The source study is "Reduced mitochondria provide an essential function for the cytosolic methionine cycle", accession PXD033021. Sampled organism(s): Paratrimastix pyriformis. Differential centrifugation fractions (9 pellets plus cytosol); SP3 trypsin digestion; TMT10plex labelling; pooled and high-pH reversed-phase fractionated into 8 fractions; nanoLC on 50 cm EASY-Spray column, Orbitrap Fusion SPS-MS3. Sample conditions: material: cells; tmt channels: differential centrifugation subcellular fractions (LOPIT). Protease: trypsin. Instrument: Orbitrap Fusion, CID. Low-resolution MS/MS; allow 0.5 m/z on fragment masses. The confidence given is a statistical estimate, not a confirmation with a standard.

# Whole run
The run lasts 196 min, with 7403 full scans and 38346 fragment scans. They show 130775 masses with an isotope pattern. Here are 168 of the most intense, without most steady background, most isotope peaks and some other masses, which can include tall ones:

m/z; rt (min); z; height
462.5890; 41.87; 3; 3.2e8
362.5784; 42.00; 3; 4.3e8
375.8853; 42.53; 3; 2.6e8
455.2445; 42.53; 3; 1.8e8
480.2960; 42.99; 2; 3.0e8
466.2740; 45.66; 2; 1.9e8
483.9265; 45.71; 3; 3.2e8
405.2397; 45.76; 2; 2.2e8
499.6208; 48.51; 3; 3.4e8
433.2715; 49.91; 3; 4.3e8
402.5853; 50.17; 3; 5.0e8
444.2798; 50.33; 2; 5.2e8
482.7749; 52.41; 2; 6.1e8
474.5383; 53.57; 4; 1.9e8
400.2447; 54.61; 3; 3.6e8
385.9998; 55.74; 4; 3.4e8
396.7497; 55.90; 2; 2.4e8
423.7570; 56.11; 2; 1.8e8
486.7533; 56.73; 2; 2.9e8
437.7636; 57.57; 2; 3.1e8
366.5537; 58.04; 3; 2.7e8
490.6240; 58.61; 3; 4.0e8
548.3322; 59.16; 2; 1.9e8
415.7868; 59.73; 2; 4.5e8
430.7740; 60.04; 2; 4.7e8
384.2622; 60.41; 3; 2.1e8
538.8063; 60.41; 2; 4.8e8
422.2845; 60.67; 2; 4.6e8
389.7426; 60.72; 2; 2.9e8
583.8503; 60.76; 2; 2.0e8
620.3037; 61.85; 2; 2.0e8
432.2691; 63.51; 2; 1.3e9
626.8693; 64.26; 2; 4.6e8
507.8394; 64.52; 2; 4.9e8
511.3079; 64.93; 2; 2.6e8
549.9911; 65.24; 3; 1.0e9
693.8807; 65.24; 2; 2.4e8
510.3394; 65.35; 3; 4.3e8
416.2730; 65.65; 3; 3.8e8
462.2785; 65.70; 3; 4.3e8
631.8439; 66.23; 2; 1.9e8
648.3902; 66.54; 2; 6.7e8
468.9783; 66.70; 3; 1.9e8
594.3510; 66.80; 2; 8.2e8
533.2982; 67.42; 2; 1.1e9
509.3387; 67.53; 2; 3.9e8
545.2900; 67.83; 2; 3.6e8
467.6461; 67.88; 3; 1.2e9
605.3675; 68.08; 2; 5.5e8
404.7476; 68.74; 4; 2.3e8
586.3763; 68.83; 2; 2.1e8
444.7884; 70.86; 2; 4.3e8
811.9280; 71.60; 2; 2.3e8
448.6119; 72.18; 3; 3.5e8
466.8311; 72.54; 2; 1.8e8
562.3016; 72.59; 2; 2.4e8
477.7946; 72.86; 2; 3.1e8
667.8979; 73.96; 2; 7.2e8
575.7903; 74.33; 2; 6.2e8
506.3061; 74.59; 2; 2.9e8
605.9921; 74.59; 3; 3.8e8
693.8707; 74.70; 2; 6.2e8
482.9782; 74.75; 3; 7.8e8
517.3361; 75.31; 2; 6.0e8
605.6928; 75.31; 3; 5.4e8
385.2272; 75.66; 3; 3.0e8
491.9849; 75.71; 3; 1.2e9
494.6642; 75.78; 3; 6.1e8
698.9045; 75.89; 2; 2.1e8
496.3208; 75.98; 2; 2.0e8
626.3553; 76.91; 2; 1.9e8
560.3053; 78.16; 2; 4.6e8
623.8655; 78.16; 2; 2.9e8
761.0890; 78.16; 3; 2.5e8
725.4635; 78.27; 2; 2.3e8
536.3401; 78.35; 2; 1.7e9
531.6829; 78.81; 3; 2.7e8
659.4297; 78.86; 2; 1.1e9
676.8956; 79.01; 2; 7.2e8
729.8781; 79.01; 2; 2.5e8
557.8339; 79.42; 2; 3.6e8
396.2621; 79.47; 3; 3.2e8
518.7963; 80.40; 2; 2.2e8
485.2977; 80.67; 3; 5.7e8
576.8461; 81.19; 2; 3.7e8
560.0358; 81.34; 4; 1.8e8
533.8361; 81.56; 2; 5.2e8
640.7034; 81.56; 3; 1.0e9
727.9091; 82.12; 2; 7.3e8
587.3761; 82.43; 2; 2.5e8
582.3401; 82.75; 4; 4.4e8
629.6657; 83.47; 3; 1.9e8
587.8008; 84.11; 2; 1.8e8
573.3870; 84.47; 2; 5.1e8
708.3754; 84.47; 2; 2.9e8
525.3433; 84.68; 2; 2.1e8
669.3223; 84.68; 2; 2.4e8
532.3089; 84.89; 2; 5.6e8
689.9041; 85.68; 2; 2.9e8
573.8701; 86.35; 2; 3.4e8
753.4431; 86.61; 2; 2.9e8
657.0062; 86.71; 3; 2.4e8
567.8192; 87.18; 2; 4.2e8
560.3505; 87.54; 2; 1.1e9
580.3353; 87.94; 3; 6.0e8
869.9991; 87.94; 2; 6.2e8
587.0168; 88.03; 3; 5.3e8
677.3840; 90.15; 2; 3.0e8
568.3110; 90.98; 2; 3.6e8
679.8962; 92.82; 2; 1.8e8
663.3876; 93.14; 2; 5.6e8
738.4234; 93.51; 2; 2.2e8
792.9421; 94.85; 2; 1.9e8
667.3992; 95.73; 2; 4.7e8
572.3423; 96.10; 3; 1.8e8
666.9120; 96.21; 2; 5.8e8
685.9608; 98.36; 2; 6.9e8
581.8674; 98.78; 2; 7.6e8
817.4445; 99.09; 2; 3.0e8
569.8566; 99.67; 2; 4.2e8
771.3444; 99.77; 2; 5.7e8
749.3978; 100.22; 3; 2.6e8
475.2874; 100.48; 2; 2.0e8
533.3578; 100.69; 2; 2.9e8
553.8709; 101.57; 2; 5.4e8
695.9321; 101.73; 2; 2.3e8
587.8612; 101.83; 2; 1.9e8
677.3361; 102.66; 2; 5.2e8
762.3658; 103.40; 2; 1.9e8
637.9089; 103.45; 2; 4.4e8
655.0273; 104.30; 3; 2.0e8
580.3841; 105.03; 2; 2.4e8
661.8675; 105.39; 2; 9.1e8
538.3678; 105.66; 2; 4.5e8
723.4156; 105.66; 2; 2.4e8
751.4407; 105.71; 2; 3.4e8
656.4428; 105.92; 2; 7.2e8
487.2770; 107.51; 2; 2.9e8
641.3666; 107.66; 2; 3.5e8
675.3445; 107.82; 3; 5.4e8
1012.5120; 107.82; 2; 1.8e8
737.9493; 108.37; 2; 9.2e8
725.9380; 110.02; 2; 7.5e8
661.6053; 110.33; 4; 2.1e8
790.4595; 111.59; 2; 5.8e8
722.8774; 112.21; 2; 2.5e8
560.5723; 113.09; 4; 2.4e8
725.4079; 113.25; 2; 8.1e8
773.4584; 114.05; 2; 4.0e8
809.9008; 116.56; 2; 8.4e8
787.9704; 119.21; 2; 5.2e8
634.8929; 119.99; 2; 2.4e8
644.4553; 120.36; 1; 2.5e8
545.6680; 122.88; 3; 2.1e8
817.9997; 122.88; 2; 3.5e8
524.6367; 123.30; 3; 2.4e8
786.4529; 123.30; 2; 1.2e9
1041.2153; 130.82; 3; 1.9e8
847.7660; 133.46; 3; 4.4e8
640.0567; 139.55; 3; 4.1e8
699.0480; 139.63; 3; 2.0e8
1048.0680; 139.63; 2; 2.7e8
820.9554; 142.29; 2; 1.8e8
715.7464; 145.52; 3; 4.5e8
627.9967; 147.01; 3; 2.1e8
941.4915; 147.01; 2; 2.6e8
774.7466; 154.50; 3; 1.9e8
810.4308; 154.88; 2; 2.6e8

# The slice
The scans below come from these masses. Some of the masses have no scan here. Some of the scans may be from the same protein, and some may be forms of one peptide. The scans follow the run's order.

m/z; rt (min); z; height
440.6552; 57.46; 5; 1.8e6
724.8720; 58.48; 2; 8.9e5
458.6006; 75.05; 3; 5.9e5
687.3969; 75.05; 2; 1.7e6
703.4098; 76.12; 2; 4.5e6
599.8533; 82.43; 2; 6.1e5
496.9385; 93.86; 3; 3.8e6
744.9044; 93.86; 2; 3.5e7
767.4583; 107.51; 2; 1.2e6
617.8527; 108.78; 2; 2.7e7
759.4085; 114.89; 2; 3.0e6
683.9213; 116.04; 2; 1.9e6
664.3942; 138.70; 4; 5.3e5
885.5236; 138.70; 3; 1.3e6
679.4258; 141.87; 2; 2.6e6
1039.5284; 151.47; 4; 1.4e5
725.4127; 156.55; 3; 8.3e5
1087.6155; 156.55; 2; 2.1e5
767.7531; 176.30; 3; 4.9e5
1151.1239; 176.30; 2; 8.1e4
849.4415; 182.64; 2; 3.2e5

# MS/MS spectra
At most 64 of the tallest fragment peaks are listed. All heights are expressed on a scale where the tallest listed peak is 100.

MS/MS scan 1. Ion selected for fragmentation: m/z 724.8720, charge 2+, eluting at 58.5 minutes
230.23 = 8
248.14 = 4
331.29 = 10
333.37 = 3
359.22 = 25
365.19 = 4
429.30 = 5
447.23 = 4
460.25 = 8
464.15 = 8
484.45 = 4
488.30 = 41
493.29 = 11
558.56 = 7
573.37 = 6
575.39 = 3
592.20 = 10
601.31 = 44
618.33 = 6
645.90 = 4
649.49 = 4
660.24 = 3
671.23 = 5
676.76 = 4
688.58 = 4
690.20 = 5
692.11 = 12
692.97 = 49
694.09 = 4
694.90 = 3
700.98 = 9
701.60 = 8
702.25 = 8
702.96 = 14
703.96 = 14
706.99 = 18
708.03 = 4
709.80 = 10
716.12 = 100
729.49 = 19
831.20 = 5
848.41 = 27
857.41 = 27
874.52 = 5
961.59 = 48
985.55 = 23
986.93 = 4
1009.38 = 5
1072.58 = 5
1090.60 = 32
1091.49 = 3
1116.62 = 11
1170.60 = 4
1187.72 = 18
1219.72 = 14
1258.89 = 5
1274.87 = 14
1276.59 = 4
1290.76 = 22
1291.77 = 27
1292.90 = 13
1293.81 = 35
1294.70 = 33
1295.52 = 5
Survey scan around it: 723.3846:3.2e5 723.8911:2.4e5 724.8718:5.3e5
Best hit: [TMT6plex]-EELQQQMASR
How sure: secure
Source protein: Protein ZIP4 homolog (PAPYR_5600, A0ABQ8ULQ6)
Identified fragments: 331.29 a(1); 333.37 y(3); 359.22 b(1); 447.23 y(4)-17; 460.25 a(2); 464.15 y(4); 488.30 b(2); 573.37 a(3); 575.39 y(5)-17; 592.20 y(5); 601.31 b(3); 701.60 a(4); 702.25 y(6)-18; 716.12 prec-18^2+; 729.49 b(4); 848.41 y(7); 857.41 b(5); 961.59 y(8); 985.55 b(6); 1072.58 y(9)-18; 1090.60 y(9); 1091.49 y(9) M+1; 1116.62 b(7); 1170.60 b(8)-17; 1187.72 b(8); 1274.87 b(9)

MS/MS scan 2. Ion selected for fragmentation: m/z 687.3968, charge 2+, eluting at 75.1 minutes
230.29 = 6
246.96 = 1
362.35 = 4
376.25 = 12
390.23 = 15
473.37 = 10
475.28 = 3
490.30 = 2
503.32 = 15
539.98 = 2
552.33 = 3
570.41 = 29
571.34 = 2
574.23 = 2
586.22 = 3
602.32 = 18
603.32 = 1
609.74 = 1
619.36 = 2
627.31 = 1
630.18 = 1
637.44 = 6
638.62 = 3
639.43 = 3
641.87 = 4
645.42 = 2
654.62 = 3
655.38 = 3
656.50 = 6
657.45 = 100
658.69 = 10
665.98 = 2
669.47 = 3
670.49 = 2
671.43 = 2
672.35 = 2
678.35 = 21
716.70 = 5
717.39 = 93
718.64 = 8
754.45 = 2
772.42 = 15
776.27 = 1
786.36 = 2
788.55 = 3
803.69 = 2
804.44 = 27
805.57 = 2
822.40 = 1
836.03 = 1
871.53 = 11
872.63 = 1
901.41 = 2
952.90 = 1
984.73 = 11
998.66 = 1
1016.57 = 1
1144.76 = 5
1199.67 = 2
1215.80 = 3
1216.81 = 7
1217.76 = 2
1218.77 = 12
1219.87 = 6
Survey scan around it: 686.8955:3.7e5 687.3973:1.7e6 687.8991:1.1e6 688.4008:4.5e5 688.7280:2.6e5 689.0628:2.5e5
Best hit: [TMT6plex]-C[Carbamidomethyl]LVDSPPK[TMT6plex]
How sure: secure
Source protein: Dynein heavy chain 8 (PAPYR_5947, A0ABQ8ULL9)
Identified fragments: 362.35 a(1); 376.25 y(1); 390.23 b(1); 473.37 y(2); 475.28 a(2); 503.32 b(2); 552.33 y(3)-18; 570.41 y(3); 571.34 y(3) M+1; 602.32 b(3); 603.32 b(3) M+1; 639.43 y(4)-18; 657.45 y(4); 678.35 prec-18^2+; 717.39 b(4); 772.42 y(5); 804.44 b(5); 805.57 b(5) M+1; 871.53 y(6); 872.63 y(6) M+1; 901.41 b(6); 984.73 y(7)

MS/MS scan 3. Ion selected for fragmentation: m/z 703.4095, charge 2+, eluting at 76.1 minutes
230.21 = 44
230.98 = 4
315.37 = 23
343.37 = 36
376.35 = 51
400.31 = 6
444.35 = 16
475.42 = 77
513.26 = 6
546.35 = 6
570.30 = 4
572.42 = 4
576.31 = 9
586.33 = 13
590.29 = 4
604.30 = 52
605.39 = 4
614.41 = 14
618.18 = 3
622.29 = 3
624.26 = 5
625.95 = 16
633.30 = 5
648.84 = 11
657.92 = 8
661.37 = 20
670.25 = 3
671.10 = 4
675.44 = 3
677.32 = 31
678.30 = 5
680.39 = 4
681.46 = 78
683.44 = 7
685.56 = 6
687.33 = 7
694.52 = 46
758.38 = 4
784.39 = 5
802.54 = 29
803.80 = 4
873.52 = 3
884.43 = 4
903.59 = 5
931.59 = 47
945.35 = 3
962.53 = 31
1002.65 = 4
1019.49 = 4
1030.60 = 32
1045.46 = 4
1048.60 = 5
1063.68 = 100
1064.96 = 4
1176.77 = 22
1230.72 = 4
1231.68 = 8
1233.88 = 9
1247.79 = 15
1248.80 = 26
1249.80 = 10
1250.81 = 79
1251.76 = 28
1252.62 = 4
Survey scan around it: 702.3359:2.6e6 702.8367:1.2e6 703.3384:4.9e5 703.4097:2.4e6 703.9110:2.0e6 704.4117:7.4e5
Best hit: [TMT6plex]-ITC[Carbamidomethyl]TPEVK[TMT6plex]
How sure: secure
Source protein: Dynein heavy chain 8 (PAPYR_5947, A0ABQ8ULL9)
Identified fragments: 315.37 a(1); 343.37 b(1); 376.35 y(1); 444.35 b(2); 475.42 y(2); 576.31 a(3); 586.33 b(3)-18; 604.30 b(3) or y(3); 683.44 y(4)-18; 694.52 prec-18^2+; 802.54 y(5) or b(5); 903.59 a(6); 931.59 b(6); 962.53 y(6); 1002.65 a(7); 1030.60 b(7); 1063.68 y(7)

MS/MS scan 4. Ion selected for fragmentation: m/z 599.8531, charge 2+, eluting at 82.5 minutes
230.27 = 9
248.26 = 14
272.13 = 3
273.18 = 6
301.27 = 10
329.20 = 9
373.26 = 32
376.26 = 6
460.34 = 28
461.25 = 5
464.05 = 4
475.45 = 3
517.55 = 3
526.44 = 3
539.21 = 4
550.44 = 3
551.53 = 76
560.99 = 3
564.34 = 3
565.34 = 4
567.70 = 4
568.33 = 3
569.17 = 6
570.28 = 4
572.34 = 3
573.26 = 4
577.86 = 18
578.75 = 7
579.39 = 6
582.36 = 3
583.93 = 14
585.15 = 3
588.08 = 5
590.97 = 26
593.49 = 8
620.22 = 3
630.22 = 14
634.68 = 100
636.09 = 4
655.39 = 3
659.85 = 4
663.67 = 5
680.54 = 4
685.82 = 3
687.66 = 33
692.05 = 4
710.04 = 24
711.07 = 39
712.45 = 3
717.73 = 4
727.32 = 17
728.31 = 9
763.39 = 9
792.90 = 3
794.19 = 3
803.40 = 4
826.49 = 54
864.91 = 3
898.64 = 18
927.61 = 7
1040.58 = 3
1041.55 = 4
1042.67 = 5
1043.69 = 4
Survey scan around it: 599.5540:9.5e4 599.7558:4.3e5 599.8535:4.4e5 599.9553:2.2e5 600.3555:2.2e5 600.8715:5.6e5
Best hit: unidentified

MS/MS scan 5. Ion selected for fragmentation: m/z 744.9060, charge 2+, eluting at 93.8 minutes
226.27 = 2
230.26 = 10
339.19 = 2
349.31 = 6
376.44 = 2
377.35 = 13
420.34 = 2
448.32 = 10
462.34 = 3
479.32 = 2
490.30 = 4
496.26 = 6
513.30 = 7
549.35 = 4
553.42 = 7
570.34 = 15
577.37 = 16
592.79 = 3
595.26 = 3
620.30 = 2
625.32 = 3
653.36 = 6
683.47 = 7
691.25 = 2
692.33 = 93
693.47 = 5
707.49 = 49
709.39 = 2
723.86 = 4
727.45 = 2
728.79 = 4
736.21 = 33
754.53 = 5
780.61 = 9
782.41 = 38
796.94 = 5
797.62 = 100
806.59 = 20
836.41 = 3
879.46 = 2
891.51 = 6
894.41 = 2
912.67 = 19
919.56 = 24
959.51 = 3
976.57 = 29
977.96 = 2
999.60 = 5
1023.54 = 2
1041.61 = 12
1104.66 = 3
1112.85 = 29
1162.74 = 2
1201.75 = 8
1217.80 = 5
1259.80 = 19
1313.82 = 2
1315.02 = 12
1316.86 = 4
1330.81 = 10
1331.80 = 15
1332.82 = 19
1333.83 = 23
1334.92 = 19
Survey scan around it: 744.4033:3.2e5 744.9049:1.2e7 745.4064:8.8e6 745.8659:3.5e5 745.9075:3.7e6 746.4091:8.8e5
Best hit: [TMT6plex]-FAEDNLGPQLR
How sure: secure
Source protein: Uncharacterized protein (PAPYR_1041, A0ABQ8UYD3)
Identified fragments: 349.31 a(1); 377.35 b(1); 420.34 a(2); 448.32 b(2); 496.26 y(4)-17; 513.30 y(4); 549.35 a(3); 553.42 y(5)-17; 570.34 y(5); 577.37 b(3); 683.47 y(6); 692.33 b(4); 693.47 b(4) M+1; 736.21 prec-18^2+; 780.61 y(7)-17; 797.62 y(7); 806.59 b(5); 891.51 a(6); 912.67 y(8); 919.56 b(6); 959.51 b(7)-17; 976.57 b(7); 1023.54 y(9)-18; 1041.61 y(9); 1112.85 y(10); 1201.75 b(9); 1315.02 b(10)

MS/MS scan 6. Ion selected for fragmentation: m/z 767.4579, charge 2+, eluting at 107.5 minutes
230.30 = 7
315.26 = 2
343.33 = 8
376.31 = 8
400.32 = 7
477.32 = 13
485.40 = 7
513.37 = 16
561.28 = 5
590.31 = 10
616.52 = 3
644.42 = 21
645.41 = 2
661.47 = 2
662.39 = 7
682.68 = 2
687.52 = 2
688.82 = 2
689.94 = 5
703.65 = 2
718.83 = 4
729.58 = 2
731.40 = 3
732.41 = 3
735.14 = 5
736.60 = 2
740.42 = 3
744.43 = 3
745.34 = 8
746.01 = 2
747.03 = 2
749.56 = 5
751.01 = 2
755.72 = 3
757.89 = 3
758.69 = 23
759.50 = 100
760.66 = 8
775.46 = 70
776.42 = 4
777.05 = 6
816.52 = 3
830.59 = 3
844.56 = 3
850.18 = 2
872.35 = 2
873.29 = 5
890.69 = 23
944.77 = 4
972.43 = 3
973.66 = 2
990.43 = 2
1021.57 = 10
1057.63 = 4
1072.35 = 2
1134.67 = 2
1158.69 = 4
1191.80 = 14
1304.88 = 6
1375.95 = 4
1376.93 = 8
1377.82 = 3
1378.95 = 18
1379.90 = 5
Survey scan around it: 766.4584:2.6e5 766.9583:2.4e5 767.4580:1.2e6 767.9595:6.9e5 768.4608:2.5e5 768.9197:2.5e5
Best hit: [TMT6plex]-IGLMN[Deamidated]GQITK[TMT6plex]
How sure: secure
Source protein: Dynein heavy chain 8 (PAPYR_5947, A0ABQ8ULL9)
Identified fragments: 315.26 a(1); 343.33 b(1); 376.31 y(1); 400.32 b(2); 477.32 y(2); 485.40 a(3); 513.37 b(3); 590.31 y(3); 616.52 a(4); 644.42 b(4); 645.41 b(4) M+1; 758.69 prec-18^2+; 759.50 b(5); 760.66 b(5) M+1; 775.46 y(5); 776.42 y(5) M+1; 816.52 b(6); 890.69 y(6); 1021.57 y(7); 1057.63 b(8); 1134.67 y(8); 1158.69 b(9); 1191.80 y(9)

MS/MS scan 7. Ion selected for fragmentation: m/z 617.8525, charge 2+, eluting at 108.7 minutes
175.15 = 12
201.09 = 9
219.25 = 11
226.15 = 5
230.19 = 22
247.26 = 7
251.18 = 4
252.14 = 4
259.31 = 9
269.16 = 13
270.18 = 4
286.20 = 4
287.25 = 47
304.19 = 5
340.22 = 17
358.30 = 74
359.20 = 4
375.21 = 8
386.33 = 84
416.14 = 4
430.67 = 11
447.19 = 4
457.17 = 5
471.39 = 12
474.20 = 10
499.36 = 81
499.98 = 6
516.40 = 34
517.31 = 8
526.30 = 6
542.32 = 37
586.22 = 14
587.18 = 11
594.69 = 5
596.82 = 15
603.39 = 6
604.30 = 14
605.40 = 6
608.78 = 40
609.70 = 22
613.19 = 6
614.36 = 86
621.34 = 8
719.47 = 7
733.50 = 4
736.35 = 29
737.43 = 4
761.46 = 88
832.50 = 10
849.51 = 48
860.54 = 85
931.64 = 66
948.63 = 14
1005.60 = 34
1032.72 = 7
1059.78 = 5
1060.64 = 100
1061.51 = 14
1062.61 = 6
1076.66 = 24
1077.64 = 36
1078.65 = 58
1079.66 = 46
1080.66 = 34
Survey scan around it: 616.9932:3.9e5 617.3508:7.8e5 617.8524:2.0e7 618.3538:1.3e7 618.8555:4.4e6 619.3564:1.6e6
Best hit: [TMT6plex]-GVLDFVAER
How sure: secure
Source protein: Uncharacterized protein (PAPYR_1041, A0ABQ8UYD3)
Identified fragments: 175.15 y(1); 259.31 a(1); 286.20 y(2)-18; 287.25 b(1); 304.19 y(2); 358.30 a(2); 375.21 y(3); 386.33 b(2); 471.39 a(3); 474.20 y(4); 499.36 b(3); 603.39 y(5)-18; 604.30 y(5)-17; 605.40 y(5)-17 M+1; 608.78 prec-18^2+; 614.36 b(4); 621.34 y(5); 719.47 y(6)-17; 733.50 a(5); 736.35 y(6); 737.43 y(6) M+1; 761.46 b(5); 832.50 y(7)-17 or a(6); 849.51 y(7); 860.54 b(6); 931.64 b(7); 948.63 y(8); 1032.72 a(8); 1060.64 b(8); 1061.51 b(8) M+1

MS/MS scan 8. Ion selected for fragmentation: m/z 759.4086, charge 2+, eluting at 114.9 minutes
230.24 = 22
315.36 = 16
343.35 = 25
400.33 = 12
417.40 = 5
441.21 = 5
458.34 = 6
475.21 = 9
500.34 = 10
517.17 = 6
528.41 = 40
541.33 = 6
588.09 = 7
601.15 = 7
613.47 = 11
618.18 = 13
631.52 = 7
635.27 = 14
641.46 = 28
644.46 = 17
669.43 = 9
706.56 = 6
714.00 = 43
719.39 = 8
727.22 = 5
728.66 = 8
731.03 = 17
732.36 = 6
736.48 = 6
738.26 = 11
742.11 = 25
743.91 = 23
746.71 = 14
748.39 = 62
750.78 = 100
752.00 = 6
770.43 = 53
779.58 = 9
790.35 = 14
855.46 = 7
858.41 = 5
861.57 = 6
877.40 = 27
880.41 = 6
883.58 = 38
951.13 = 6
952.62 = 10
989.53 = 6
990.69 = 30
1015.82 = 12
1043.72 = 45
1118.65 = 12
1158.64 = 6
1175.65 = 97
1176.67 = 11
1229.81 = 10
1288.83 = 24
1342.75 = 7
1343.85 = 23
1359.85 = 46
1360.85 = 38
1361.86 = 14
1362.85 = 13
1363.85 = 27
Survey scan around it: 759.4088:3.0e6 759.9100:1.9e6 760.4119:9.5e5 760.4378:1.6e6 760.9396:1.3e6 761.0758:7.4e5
Best hit: [TMT6plex]-IGQIELC[Carbamidomethyl]WNR
How sure: secure
Source protein: Uncharacterized protein (PAPYR_7843, A0ABQ8UC05)
Identified fragments: 315.36 a(1); 343.35 b(1); 400.33 b(2); 458.34 y(3)-17; 475.21 y(3); 500.34 a(3); 528.41 b(3); 613.47 a(4); 635.27 y(4); 641.46 b(4); 748.39 y(5); 750.78 prec-18^2+; 770.43 b(5); 877.40 y(6); 883.58 b(6); 990.69 y(7); 1043.72 b(7); 1118.65 y(8); 1158.64 y(9)-17; 1175.65 y(9); 1176.67 y(9) M+1; 1229.81 b(8); 1343.85 b(9)

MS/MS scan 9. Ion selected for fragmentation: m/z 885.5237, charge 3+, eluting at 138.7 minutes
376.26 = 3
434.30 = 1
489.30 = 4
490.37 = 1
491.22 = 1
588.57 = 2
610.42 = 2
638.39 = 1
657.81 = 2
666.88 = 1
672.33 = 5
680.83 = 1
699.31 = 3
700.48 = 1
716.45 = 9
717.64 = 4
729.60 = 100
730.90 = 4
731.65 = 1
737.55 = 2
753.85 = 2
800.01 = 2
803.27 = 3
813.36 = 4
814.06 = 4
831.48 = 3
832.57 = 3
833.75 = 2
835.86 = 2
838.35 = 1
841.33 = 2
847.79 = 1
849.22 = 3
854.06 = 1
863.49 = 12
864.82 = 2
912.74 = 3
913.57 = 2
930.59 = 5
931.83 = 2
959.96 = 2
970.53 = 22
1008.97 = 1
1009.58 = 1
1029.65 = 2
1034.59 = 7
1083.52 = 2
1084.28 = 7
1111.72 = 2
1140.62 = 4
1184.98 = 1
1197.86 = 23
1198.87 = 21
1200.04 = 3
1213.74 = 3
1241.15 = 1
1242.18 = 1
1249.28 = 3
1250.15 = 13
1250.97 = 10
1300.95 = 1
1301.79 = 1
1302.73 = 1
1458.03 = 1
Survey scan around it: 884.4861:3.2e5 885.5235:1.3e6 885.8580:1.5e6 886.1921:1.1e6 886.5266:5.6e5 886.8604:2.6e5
Best hit: [TMT6plex]-GFGFVTFK[TMT6plex]DPAVVDQVIK[TMT6plex]
How sure: secure
Source protein: Heterogeneous nuclear ribonucleoprotein 1 (PAPYR_8913, A0ABQ8UCA9)
Identified fragments: 376.26 y(1); 489.30 y(2); 490.37 y(2) M+1; 716.45 y(4); 717.64 y(4) M+1; 729.60 b(9)^2+; 831.48 y(5); 863.49 b(12)^2+; 930.59 y(6); 970.53 b(14)^2+; 1140.62 b(17)^2+; 1197.86 y(9); 1198.87 y(9) M+1

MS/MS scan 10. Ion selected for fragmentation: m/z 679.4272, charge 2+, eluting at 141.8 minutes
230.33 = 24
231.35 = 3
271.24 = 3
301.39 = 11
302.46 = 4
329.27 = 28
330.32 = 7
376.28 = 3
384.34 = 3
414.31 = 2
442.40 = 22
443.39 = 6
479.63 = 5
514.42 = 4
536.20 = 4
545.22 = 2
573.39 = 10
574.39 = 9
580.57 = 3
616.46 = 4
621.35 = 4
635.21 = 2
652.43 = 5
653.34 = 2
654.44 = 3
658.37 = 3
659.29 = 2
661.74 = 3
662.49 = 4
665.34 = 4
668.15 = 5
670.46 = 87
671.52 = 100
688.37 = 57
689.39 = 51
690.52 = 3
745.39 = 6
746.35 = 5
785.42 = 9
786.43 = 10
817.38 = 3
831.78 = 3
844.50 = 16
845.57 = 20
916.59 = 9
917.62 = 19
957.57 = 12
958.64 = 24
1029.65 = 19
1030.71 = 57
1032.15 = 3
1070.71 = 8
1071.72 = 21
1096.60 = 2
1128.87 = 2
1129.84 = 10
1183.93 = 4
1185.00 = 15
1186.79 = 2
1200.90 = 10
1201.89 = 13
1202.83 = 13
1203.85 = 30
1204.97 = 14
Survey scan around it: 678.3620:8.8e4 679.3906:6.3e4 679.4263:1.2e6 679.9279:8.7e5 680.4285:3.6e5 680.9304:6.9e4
Best hit: [TMT6plex]-VLMDGVLLLR
How sure: secure
Source protein: Dynein heavy chain 8 (PAPYR_5947, A0ABQ8ULL9)
Identified fragments: 271.24 y(2)-17; 301.39 a(1); 329.27 b(1); 414.31 a(2); 442.40 b(2); 443.39 b(2) M+1; 514.42 y(4); 573.39 b(3); 652.43 y(6)-18; 653.34 y(6)-18 M+1; 688.37 b(4); 745.39 b(5); 785.42 y(7); 844.50 b(6); 916.59 y(8); 957.57 b(7); 1029.65 y(9); 1070.71 b(8)

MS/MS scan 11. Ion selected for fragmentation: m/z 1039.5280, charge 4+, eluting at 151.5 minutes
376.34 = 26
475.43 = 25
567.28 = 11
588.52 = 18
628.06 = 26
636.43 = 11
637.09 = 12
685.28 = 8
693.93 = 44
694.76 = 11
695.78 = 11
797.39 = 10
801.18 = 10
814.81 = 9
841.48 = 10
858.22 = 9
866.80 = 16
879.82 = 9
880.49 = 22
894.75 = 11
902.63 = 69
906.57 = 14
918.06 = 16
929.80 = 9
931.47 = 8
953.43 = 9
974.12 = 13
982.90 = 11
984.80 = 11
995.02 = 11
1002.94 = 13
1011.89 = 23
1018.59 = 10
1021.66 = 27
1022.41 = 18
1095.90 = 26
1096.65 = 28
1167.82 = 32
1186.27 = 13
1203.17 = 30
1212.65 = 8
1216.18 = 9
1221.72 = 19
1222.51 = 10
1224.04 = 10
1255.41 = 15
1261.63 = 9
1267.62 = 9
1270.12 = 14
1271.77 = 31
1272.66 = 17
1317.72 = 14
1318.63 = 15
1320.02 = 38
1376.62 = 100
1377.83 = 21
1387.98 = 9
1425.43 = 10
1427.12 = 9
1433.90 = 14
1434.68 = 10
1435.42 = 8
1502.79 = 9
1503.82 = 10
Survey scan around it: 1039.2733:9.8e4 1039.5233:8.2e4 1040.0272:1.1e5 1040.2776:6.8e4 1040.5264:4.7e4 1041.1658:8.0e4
Best hit: [TMT6plex]-ASSDGC[Carbamidomethyl]VQVQEITQAC[Carbamidomethyl]NIC[Carbamidomethyl]GM[Oxidation]VIDPNSASNLLVK[TMT6plex] at M+2
How sure: favoured
Alternative assignments: [TMT6plex]-ASSDGC[Carbamidomethyl]VQVQEITQAC[Carbamidomethyl]N[Deamidated]IC[Carbamidomethyl]GM[Oxidation]VIDPNSASNLLVK[TMT6plex] at M+1 [outside chance]
The extra dalton could be deamidation or an isotope peak.
Source protein: Uncharacterized protein (PAPYR_1041, A0ABQ8UYD3)
Identified fragments, taking the likeliest candidate: 376.34 y(1); 475.43 y(2); 588.52 y(3); 636.43 y(10)^2+; 693.93 y(11)^2+; 902.63 y(6); 906.57 b(7); 1095.90 y(18)^2+ or b(18)^2+; 1261.63 b(10); 1271.77 y(10); 1272.66 y(10) M+1; 1318.63 b(22)-18^2+; 1503.82 b(12)

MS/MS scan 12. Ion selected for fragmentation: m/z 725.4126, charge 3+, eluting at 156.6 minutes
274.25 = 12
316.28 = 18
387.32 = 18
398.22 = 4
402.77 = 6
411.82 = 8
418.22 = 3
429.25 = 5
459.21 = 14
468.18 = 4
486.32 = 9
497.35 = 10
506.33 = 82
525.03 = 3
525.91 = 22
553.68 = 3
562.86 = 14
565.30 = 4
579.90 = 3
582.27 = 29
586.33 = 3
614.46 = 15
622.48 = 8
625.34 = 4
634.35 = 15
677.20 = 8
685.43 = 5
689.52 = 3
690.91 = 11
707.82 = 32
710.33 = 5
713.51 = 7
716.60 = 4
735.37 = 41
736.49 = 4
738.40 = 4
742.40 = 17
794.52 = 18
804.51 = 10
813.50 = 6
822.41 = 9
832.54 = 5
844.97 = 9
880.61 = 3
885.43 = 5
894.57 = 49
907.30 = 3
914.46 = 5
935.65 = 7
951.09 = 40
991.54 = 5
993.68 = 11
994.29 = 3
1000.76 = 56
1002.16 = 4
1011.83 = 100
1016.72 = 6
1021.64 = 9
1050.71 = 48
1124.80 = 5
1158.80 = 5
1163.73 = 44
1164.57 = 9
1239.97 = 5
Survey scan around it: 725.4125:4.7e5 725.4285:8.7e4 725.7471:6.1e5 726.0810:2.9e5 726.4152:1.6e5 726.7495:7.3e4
Best hit: [TMT6plex]-GMFGISIDLPTAQQVLVR
How sure: secure
Source protein: a variant or close relative of Uncharacterized protein (PAPYR_1041, A0ABQ8UYD3)
Identified fragments: 274.25 y(2); 387.32 y(3); 418.22 b(2); 486.32 y(4); 497.35 y(9)-18^2+; 506.33 y(9)^2+; 525.91 b(8)^2+; 562.86 y(10)^2+; 565.30 b(3); 582.27 b(9)^2+; 614.46 y(5); 677.20 y(12)^2+; 707.82 b(12)-18^2+; 735.37 b(5); 736.49 b(5) M+1; 742.40 y(6); 794.52 a(6); 804.51 b(6)-18; 813.50 y(7); 822.41 b(6); 844.97 b(14)^2+; 894.57 b(15)^2+; 914.46 y(8); 935.65 b(7); 951.09 b(16)^2+; 993.68 y(9)-18; 1000.76 b(17)^2+; 1011.83 y(9); 1050.71 b(8); 1124.80 y(10); 1163.73 b(9); 1164.57 b(9) M+1

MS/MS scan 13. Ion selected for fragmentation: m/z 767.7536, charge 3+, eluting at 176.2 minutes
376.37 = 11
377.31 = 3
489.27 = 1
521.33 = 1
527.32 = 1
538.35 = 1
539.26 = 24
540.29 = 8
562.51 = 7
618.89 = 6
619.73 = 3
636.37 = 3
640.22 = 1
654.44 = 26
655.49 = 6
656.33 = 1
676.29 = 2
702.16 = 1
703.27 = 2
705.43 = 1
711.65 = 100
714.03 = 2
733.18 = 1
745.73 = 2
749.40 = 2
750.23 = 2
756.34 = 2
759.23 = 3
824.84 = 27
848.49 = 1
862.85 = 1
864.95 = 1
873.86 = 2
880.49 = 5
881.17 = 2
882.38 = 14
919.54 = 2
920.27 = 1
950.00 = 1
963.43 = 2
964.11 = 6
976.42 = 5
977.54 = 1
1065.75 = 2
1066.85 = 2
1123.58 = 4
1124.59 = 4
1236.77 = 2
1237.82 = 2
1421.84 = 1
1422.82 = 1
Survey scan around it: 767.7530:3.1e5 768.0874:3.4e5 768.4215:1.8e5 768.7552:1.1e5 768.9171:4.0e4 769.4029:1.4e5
Best hit: [TMT6plex]-LMMQDAGFLNALLDYK[TMT6plex]
How sure: secure
Source protein: Dynein heavy chain 8 (PAPYR_5947, A0ABQ8ULL9)
Identified fragments: 376.37 y(1); 377.31 y(1) M+1; 539.26 y(2); 540.29 y(2) M+1; 562.51 b(8)^2+; 618.89 b(9)^2+; 636.37 y(3)-18; 654.44 y(3); 655.49 y(3) M+1; 676.29 b(10)^2+; 711.65 b(11)^2+; 759.23 b(12)-18^2+; 824.84 b(13)^2+; 880.49 y(5); 882.38 b(14)^2+; 919.54 b(6); 976.42 b(7); 977.54 b(7) M+1; 1123.58 b(8); 1236.77 b(9)

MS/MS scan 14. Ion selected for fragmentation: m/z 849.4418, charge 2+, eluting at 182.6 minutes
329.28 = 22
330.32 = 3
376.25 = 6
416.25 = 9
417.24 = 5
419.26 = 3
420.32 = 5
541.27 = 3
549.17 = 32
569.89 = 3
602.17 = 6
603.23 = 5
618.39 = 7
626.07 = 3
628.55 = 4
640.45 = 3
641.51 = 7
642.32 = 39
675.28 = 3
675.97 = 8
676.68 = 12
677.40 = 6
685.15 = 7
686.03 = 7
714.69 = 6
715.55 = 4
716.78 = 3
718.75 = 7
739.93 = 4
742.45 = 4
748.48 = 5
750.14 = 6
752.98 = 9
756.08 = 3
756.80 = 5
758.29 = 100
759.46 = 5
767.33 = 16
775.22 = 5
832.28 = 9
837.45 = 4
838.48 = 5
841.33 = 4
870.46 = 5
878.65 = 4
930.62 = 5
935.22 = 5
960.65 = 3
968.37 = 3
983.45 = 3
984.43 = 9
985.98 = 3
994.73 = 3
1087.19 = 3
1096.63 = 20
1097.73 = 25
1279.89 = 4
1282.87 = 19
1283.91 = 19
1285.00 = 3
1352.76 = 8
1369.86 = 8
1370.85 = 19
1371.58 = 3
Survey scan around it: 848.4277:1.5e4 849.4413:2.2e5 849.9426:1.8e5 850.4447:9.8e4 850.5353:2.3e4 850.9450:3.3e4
Best hit: [TMT6plex]-VPDTNLNLWSYF
How sure: secure
Source protein: Dynein heavy chain 8 (PAPYR_5947, A0ABQ8ULL9)
Identified fragments: 329.28 b(1) or y(2); 416.25 y(3); 541.27 b(3); 602.17 y(4); 642.32 b(4); 983.45 b(7); 1096.63 b(8); 1282.87 b(9); 1283.91 b(9) M+1; 1352.76 b(10)-17 or y(11)-17; 1369.86 b(10) or y(11)

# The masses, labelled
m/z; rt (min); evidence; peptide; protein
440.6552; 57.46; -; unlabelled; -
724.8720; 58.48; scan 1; [TMT6plex]-EELQQQMASR; Protein ZIP4 homolog (A0ABQ8ULQ6)
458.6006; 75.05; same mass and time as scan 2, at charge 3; [TMT6plex]-C[Carbamidomethyl]LVDSPPK[TMT6plex]; Dynein heavy chain 8 (A0ABQ8ULL9)
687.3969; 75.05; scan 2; [TMT6plex]-C[Carbamidomethyl]LVDSPPK[TMT6plex]; Dynein heavy chain 8 (A0ABQ8ULL9)
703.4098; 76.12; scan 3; [TMT6plex]-ITC[Carbamidomethyl]TPEVK[TMT6plex]; Dynein heavy chain 8 (A0ABQ8ULL9)
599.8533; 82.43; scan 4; unlabelled; -
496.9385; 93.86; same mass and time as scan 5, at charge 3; [TMT6plex]-FAEDNLGPQLR; Uncharacterized protein (A0ABQ8UYD3)
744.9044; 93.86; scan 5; [TMT6plex]-FAEDNLGPQLR; Uncharacterized protein (A0ABQ8UYD3)
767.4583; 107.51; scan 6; [TMT6plex]-IGLMN[Deamidated]GQITK[TMT6plex]; Dynein heavy chain 8 (A0ABQ8ULL9)
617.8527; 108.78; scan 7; [TMT6plex]-GVLDFVAER; Uncharacterized protein (A0ABQ8UYD3)
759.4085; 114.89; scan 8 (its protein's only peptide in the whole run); [TMT6plex]-IGQIELC[Carbamidomethyl]WNR; Uncharacterized protein (A0ABQ8UC05) (rests on one peptide)
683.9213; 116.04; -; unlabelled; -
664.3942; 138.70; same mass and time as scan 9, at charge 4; [TMT6plex]-GFGFVTFK[TMT6plex]DPAVVDQVIK[TMT6plex]; Heterogeneous nuclear ribonucleoprotein 1 (A0ABQ8UCA9)
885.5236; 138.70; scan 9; [TMT6plex]-GFGFVTFK[TMT6plex]DPAVVDQVIK[TMT6plex]; Heterogeneous nuclear ribonucleoprotein 1 (A0ABQ8UCA9)
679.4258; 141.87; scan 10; [TMT6plex]-VLMDGVLLLR; Dynein heavy chain 8 (A0ABQ8ULL9)
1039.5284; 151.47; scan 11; [TMT6plex]-ASSDGC[Carbamidomethyl]VQVQEITQAC[Carbamidomethyl]NIC[Carbamidomethyl]GM[Oxidation]VIDPNSASNLLVK[TMT6plex] at M+2 (uncertain); Uncharacterized protein (A0ABQ8UYD3)
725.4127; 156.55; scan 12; [TMT6plex]-GMFGISIDLPTAQQVLVR; a variant or close relative of Uncharacterized protein (A0ABQ8UYD3)
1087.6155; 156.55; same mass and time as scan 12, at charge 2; [TMT6plex]-GMFGISIDLPTAQQVLVR; a variant or close relative of Uncharacterized protein (A0ABQ8UYD3)
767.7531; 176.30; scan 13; [TMT6plex]-LMMQDAGFLNALLDYK[TMT6plex]; Dynein heavy chain 8 (A0ABQ8ULL9)
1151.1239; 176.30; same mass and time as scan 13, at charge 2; [TMT6plex]-LMMQDAGFLNALLDYK[TMT6plex]; Dynein heavy chain 8 (A0ABQ8ULL9)
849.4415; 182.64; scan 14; [TMT6plex]-VPDTNLNLWSYF; Dynein heavy chain 8 (A0ABQ8ULL9)

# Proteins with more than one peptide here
- Scans 2, 3, 6, 10, 13 and 14: 6 peptides of Dynein heavy chain 8 (PAPYR_5947, A0ABQ8ULL9). These scans cover residues 2627-2638, 2699-2706, 2885-2894, 2922-2937, 3522-3531 and 4181-4188 of its 4255 residues.
- Scans 5, 7, 11 and 12: 4 peptides of Uncharacterized protein (PAPYR_1041, A0ABQ8UYD3) or of its close relatives.